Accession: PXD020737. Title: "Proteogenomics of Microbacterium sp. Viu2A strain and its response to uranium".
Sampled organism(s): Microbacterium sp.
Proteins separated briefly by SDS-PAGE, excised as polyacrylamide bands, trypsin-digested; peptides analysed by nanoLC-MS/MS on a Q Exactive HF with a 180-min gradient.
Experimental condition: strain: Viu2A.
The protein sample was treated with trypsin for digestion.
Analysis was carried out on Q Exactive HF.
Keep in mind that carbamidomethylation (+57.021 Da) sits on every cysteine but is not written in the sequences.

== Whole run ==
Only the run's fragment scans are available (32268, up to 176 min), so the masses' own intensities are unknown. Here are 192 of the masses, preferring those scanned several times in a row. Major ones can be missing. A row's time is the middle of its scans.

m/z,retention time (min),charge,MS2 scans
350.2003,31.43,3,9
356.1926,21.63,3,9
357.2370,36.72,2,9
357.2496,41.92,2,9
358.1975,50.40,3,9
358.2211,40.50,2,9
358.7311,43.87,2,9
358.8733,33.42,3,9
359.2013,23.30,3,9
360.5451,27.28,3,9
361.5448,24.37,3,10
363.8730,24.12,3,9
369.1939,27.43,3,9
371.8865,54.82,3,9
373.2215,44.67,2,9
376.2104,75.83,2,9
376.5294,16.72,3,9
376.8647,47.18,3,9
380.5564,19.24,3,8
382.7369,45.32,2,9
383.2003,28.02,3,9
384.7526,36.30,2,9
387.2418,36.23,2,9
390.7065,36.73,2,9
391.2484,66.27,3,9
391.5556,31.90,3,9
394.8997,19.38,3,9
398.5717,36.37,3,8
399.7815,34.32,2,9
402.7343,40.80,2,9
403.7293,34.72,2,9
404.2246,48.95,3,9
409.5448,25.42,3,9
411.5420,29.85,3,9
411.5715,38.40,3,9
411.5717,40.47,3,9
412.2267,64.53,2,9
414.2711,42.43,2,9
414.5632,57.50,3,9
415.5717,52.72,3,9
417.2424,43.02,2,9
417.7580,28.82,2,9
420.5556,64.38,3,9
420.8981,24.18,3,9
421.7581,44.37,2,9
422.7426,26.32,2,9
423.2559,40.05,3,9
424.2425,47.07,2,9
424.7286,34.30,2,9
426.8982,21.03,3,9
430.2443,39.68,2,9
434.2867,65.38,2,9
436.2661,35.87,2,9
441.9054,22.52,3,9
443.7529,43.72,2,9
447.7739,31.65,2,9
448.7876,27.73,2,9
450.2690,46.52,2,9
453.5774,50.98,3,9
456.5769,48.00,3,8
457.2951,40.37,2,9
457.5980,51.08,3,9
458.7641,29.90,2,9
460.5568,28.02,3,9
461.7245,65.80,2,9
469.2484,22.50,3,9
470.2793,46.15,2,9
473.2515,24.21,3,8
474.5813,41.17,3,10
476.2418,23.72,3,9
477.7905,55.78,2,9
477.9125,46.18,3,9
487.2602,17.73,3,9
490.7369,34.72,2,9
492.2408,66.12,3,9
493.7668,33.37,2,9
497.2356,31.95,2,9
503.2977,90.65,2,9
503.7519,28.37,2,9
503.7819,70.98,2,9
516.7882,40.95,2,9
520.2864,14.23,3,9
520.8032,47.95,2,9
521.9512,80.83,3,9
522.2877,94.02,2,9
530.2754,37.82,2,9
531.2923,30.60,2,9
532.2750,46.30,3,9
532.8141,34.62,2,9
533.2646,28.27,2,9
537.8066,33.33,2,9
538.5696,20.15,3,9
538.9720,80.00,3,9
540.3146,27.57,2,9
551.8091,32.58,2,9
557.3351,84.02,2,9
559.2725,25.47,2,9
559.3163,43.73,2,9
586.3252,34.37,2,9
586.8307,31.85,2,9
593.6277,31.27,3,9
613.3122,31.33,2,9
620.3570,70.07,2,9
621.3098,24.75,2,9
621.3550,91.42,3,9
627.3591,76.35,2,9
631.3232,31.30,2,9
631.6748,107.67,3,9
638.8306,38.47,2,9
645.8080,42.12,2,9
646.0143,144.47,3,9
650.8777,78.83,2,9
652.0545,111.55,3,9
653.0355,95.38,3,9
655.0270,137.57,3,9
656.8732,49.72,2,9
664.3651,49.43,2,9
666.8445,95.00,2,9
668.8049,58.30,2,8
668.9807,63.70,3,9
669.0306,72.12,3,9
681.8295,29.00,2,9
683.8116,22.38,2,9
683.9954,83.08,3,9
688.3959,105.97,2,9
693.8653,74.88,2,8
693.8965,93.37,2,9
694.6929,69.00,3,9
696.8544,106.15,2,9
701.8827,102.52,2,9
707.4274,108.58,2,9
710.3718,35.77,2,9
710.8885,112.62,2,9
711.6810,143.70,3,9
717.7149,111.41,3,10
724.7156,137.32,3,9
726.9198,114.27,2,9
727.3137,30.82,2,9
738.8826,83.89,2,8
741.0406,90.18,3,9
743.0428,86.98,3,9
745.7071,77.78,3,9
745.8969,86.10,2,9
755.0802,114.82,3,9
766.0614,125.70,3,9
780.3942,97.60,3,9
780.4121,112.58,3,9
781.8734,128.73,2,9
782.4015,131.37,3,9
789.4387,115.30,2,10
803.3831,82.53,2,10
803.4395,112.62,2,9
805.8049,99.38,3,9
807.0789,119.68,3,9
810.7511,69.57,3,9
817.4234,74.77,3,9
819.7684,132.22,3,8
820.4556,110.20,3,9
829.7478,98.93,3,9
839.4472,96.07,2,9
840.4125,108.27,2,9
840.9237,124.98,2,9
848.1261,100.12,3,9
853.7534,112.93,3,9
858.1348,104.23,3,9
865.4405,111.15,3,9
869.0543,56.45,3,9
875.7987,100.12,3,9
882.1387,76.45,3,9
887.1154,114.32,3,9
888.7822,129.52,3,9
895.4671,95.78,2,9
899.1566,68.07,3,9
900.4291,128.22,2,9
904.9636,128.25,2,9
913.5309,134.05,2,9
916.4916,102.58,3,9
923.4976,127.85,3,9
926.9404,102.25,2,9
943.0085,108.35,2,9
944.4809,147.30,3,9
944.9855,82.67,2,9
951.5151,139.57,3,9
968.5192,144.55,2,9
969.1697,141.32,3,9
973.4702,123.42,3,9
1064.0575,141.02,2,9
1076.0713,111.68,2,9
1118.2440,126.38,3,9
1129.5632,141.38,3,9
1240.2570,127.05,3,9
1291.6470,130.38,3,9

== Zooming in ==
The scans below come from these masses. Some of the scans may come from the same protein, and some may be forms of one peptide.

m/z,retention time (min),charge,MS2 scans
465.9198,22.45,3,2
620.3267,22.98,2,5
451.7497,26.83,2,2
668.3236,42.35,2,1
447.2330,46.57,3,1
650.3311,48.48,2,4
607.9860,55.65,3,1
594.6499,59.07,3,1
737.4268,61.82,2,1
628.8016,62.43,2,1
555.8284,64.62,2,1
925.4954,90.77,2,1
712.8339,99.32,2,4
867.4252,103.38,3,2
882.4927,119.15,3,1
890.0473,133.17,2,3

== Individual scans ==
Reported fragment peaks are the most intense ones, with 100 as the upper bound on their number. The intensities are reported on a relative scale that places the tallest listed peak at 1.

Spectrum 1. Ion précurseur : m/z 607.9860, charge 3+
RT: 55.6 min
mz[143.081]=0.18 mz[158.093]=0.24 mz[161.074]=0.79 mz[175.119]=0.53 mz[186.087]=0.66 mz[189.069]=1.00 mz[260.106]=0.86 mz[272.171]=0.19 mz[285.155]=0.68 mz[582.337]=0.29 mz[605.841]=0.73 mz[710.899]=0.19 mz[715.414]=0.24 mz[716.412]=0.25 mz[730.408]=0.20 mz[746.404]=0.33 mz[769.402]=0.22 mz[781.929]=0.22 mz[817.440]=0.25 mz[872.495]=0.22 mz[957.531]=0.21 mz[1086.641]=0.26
Ranked matches: {"GMAAAAADHVASLERPVR": "90%"}
Source protein: Histidine phosphatase family protein (MLI01_20630, A0A4Y4B5Z6, Microbacterium maritypicum)
Peak annotations:
b2 189.069
b3 260.106
a2 161.074
internal-AAAA 285.155
y1 175.119
y14^2 746.404
y10^2 582.337
y16^2 817.440
y1-NH3 158.093
y15^2 781.929
internal-AA 143.081

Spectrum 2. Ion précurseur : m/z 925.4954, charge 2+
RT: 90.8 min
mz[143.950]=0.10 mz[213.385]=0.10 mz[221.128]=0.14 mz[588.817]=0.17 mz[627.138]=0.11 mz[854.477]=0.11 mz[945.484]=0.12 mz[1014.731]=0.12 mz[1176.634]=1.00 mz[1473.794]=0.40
Ranked matches: {"TFQPSLPPQPLSPLDGR": "60%", "none of these": "40%"}
Source protein: Adenylosuccinate lyase (purB, A0ACD4BAY7, Microbacterium maritypicum), if the peptide is right
Peak annotations:
y11 1176.634
y14 1473.794
y11^2 588.817
a2 221.128
y8 854.477

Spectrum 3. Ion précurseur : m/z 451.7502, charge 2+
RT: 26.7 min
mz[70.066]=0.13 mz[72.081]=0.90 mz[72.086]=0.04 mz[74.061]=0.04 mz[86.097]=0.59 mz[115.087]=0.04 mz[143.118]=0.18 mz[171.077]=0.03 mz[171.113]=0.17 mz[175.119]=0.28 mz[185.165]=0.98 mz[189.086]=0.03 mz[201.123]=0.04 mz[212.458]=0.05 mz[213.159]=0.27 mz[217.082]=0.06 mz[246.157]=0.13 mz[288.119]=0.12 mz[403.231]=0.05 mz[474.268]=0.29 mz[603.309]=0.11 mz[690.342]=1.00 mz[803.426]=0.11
Ranked matches: {"VLSEAVER": "99%"}
Source protein: alanine transaminase (F6W70_06010, A0AAD3ZZD8, Microbacterium maritypicum)
Peak annotations:
y6 690.342
a2 185.165
immonium V 72.081
immonium L/I 86.097
y4 474.268
y1 175.119
b2 213.159
internal-AV-CO 143.118
internal-AV 171.113
internal-SEA 288.119
y5 603.309
y7 803.426
internal-SE 217.082
y3 403.231
internal-LS 201.123
internal-SE-CO 189.086

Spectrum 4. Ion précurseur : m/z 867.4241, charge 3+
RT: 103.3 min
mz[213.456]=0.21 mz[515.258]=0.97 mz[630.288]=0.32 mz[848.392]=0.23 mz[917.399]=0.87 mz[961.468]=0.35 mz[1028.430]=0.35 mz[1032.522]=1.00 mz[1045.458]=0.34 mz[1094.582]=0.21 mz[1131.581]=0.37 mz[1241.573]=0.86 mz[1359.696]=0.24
Ranked matches: {"FYHLDTAIAVLDPVQGTEN[Deamidated]GGPER": "90%"}
Source protein: Amidinotransferase (F6W70_01740, A0A4Y4BAQ2, Microbacterium maritypicum)
Peak annotations:
b9 1032.522
y5 515.258
y9 917.399
y12 1241.573
b10 1131.581
y10-NH3 1028.430
b8 961.468
y10 1045.458
y6 630.288
b12 1359.696
b7 848.392

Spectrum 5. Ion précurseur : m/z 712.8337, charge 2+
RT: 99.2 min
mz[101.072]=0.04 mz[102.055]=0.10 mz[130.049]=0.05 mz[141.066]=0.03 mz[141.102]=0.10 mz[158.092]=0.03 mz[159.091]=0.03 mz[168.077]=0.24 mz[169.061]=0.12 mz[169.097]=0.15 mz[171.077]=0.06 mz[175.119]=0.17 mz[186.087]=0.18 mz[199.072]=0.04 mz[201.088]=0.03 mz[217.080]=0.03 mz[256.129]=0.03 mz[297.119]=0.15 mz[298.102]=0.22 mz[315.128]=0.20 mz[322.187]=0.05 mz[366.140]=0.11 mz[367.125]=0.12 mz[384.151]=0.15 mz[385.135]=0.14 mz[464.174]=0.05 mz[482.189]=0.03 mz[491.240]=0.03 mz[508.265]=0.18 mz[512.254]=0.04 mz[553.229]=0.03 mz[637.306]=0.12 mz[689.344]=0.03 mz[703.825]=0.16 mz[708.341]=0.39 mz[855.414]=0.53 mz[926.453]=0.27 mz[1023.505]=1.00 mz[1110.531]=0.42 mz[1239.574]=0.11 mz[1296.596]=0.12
Ranked matches: {"QGESPAFAEWFR": "99%"}
Source protein: Amidinotransferase (F6W70_01740, A0A4Y4BAQ2, Microbacterium maritypicum)
Peak annotations:
y8 1023.505
y6 855.414
y9 1110.531
y5 708.341
y7 926.453
b2-H2O 168.077
b3-NH3 298.102
b3 315.128
y3 508.265
b2 186.087
y1 175.119
precursor-H2O^2 703.825
b4-H2O 384.151
internal-PA 169.097
b3-H2O 297.119
b4-NH3 385.135
y4 637.306
b2-NH3 169.061
y11 1296.596
y10 1239.574
immonium E 102.055
internal-PA-CO 141.102
y2 322.187
internal-ES-H2O 199.072
a1 101.072
y8^2 512.254
b5-NH3 482.189
b6-NH3 553.229
internal-AE 201.088
a2 158.092
internal-ES 217.080
y3-NH3 491.240
internal-SPA 256.129
immonium W 159.091

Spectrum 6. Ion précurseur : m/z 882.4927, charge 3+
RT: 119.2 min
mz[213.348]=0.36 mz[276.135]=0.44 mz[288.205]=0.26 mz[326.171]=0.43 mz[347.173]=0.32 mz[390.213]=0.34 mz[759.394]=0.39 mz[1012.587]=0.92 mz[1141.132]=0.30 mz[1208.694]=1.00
Ranked matches: {"AFGAAPIDLPLELEPVPGAEKLELR": "60%", "none of these": "40%"}
Source protein: Di-and tripeptidase (MLI01_11880, A0A4Y4B8S7, Microbacterium maritypicum), if the peptide is right
Peak annotations:
y11 1208.694
y9 1012.587
b3 276.135
internal-PID 326.171
b4 347.173
y21-H2O^2 1141.132
y2 288.205

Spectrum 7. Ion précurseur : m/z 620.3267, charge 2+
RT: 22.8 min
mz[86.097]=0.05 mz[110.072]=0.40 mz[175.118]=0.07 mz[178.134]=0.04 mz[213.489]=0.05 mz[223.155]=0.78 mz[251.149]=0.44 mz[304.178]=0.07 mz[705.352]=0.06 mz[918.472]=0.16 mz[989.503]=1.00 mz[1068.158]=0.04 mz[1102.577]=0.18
Ranked matches: {"HIAGGVGVGESTR": "90%"}
Source protein: Homoserine dehydrogenase (F6W70_06435, A0AAD3ZZJ3, Microbacterium maritypicum)
Peak annotations:
y11 989.503
a2 223.155
b2 251.149
immonium H 110.072
y12 1102.577
y10 918.472
b3-H2O 304.178
y1 175.118
y7 705.352
immonium L/I 86.097

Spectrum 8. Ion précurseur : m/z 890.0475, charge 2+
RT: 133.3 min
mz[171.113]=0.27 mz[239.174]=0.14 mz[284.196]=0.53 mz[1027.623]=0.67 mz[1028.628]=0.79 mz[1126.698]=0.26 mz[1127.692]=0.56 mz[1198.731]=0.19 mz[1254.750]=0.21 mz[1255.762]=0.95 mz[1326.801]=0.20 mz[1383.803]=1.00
Ranked matches: {"VALLGAGAVGSQVAALLLR": "90%"}
Source protein: Homoserine dehydrogenase (F6W70_06435, A0AAD3ZZJ3, Microbacterium maritypicum)
Peak annotations:
y10+i 1028.628
y10 1027.623
b3 284.196
b2 171.113
y11 1126.698
y13 1254.750

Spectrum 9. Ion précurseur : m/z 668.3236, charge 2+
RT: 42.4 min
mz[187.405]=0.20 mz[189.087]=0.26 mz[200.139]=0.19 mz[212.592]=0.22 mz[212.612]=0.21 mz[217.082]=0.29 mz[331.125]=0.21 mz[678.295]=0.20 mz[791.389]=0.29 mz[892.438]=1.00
Ranked matches: {"SENLTIDDTATR": "90%"}
Source protein: Alpha/beta fold hydrolase (NMQ05_15015, A0ACD4B3X7, Microbacterium maritypicum)
Peak annotations:
y8 892.438
b2 217.082
y7 791.389
a2 189.087
b3 331.125

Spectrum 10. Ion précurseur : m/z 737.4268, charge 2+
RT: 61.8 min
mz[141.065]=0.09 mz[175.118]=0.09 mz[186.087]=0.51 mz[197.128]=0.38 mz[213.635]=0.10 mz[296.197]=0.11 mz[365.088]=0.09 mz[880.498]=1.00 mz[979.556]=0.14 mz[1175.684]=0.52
Ranked matches: {"ANLPVVPIGHVTTR": "90%"}
Source protein: Homoserine dehydrogenase (F6W70_06435, A0AAD3ZZJ3, Microbacterium maritypicum)
Peak annotations:
y8 880.498
y11 1175.684
b2 186.087
internal-PV 197.128
y9 979.556
internal-PVV 296.197
y1 175.118

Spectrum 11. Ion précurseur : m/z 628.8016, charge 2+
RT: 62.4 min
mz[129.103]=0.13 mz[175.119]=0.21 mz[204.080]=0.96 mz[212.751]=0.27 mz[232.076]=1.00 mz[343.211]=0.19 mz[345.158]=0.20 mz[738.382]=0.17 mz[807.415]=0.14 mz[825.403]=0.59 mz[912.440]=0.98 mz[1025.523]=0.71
Ranked matches: {"CALSSVTSFER": "99%"}
Source protein: Histidine phosphatase family protein (MLI01_20630, A0A4Y4B5Z6, Microbacterium maritypicum)
Peak annotations:
b2 232.076
y8 912.440
a2 204.080
y9 1025.523
y7 825.403
y1 175.119
b3 345.158
y6 738.382

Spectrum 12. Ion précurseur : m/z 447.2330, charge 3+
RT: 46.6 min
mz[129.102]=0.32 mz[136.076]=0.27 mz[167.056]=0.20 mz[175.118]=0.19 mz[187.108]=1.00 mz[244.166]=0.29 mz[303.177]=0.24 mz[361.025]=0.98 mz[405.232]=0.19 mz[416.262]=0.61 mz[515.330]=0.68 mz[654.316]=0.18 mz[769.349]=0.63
Ranked matches: {"DVDAPRDVDLPK": "65%", "none of these": "35%"}
Source protein: Homoserine dehydrogenase (F6W70_06435, A0AAD3ZZJ3, Microbacterium maritypicum), if the peptide is right
Peak annotations:
a2 187.108
b7 769.349
y1-H2O 129.102
y2 244.166
b6 654.316

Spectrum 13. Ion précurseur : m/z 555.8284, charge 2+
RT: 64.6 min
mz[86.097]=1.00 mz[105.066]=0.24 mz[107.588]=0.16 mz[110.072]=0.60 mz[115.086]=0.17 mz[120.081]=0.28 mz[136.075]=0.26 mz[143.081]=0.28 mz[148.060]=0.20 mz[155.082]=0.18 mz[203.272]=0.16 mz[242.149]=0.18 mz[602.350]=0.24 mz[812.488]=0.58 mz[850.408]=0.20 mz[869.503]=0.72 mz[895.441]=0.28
Ranked matches: {"AAVGPLVDQLK": "90%"}
Source protein: Di-and tripeptidase (MLI01_11880, A0A4Y4B8S7, Microbacterium maritypicum)
Peak annotations:
immonium L/I 86.097
y8 869.503
y7 812.488
b2 143.081
y5 602.350
internal-GP 155.082
b3 242.149
a2 115.086

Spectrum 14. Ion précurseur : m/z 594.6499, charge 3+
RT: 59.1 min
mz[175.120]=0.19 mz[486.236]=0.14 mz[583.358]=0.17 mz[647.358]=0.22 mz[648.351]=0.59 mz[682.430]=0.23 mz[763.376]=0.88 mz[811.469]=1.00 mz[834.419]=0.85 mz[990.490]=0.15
Ranked matches: {"LRELAVEHADAAMLSR": "90%"}
Source protein: Adenylosuccinate lyase (purB, A0ACD4BAY7, Microbacterium maritypicum)
Peak annotations:
b7 811.469
y7 763.376
y8 834.419
y6 648.351
b6 682.430
y1 175.120
b5 583.358
y9^2 486.236

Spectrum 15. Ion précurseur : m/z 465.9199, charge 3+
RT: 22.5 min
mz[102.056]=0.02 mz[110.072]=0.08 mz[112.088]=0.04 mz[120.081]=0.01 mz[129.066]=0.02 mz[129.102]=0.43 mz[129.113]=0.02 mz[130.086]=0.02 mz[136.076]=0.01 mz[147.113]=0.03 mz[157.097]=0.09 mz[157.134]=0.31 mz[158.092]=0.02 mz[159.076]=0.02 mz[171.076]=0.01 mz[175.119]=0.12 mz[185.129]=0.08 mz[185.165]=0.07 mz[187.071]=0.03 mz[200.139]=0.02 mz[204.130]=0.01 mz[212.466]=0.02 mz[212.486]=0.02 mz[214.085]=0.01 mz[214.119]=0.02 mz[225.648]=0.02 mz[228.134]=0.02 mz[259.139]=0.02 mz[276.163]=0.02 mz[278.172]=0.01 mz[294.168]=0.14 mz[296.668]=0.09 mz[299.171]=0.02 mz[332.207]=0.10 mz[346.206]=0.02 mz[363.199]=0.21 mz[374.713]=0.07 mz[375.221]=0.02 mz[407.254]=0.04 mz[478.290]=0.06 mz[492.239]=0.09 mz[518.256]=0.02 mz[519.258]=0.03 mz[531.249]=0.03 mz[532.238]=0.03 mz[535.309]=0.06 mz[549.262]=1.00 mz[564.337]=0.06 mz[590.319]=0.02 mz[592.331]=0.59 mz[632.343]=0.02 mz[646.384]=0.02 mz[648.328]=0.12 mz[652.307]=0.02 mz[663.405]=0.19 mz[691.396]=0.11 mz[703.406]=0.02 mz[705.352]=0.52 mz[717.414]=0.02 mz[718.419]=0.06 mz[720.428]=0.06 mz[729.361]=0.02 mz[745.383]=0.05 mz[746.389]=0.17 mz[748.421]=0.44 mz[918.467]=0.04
Against scan 7, this peptide measures about 156.10 Da heavier. Recurring here: scan 7's y1, y7 and y10. Shifted by that mass: that scan's b2 to 407.254 (b3 here).
Ranked matches: {"RHIAGGVGVGESTR": "99%"}
Source protein: Homoserine dehydrogenase (F6W70_06435, A0AAD3ZZJ3, Microbacterium maritypicum)
Peak annotations:
y5 549.262
b6 592.331
y7 705.352
b8 748.421
internal-GV-CO 129.102
internal-IA-CO 157.134
y3 363.199
a7 663.405
b2 294.168
y1 175.119
y6 648.328
b7 691.396
b6^2 296.668
internal-GV 157.097
y4 492.239
immonium H 110.072
internal-IA 185.129
b8^2 374.713
a6 564.337
b4 478.290
b5 535.309
a8 720.428
y10 918.467
b3 407.254
immonium R-NH3 112.088
internal-GE 187.071
y5-H2O 531.249
y5-NH3 532.238
internal-GE-CO 159.076
y2 276.163
b7^2 346.206
a1 129.113
immonium E 102.056
y2-NH3 259.139
internal-AG 129.066
internal-GGV 214.119
internal-IAGG 299.171
y1-NH3 158.092
b3^2 204.130

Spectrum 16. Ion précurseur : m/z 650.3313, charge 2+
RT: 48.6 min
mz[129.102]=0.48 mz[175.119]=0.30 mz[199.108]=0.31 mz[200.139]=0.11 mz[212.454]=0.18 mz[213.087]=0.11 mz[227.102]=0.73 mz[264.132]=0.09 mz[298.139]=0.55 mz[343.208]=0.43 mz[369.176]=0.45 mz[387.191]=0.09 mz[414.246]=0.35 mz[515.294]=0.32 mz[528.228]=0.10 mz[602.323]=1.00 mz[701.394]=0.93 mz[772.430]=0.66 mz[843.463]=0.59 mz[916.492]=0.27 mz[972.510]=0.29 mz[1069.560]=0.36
Ranked matches: {"[Acetyl]-STPEAAVSTAPAR": "99%"}
Source protein: Amidinotransferase (F6W70_01740, A0A4Y4BAQ2, Microbacterium maritypicum)
Peak annotations:
y6 602.323
y7 701.394
internal-PE 227.102
y8 772.430
y9 843.463
internal-PEA 298.139
internal-PEAA 369.176
y3 343.208
y11 1069.560
y4 414.246
y5 515.294
internal-TP 199.108
y1 175.119
y10 972.510
b2-H2O 213.087
b5 528.228

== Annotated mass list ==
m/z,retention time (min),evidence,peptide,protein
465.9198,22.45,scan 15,RHIAGGVGVGESTR,Homoserine dehydrogenase (A0AAD3ZZJ3)
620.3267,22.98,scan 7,HIAGGVGVGESTR,Homoserine dehydrogenase (A0AAD3ZZJ3)
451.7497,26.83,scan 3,VLSEAVER,alanine transaminase (A0AAD3ZZD8)
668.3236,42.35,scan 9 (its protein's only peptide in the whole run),SENLTIDDTATR,Alpha/beta fold hydrolase (A0ACD4B3X7) (rests on one peptide)
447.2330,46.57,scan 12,DVDAPRDVDLPK (uncertain),"Homoserine dehydrogenase (A0AAD3ZZJ3), if the peptide is right"
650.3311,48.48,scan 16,[Acetyl]-STPEAAVSTAPAR,Amidinotransferase (A0A4Y4BAQ2)
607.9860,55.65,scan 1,GMAAAAADHVASLERPVR,Histidine phosphatase family protein (A0A4Y4B5Z6)
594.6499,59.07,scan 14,LRELAVEHADAAMLSR,purB
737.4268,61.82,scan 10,ANLPVVPIGHVTTR,Homoserine dehydrogenase (A0AAD3ZZJ3)
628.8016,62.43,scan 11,CALSSVTSFER,Histidine phosphatase family protein (A0A4Y4B5Z6)
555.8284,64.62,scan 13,AAVGPLVDQLK,Di-and tripeptidase (A0A4Y4B8S7)
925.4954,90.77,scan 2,TFQPSLPPQPLSPLDGR (uncertain),"purB, if the peptide is right"
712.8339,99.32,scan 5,QGESPAFAEWFR,Amidinotransferase (A0A4Y4BAQ2)
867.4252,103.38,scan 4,FYHLDTAIAVLDPVQGTEN[Deamidated]GGPER,Amidinotransferase (A0A4Y4BAQ2)
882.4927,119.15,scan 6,AFGAAPIDLPLELEPVPGAEKLELR (uncertain),"Di-and tripeptidase (A0A4Y4B8S7), if the peptide is right"
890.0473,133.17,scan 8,VALLGAGAVGSQVAALLLR,Homoserine dehydrogenase (A0AAD3ZZJ3)

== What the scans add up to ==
- Scans 1 and 11: 2 peptides of Histidine phosphatase family protein (MLI01_20630, A0A4Y4B5Z6, Microbacterium maritypicum). These scans cover residues 37-54 and 175-185 of its 210 residues.
- Scans 4, 5 and 16: 3 peptides of Amidinotransferase (F6W70_01740, A0A4Y4BAQ2, Microbacterium maritypicum). These scans cover residues 2-14, 105-116 and 176-199 of its 292 residues.
- Scans 7, 8, 10 and 15: 4 peptides of Homoserine dehydrogenase (F6W70_06435, A0AAD3ZZJ3, Microbacterium maritypicum). These scans cover residues 9-27 and 325-352 of its 434 residues. Scan 12 may belong here too.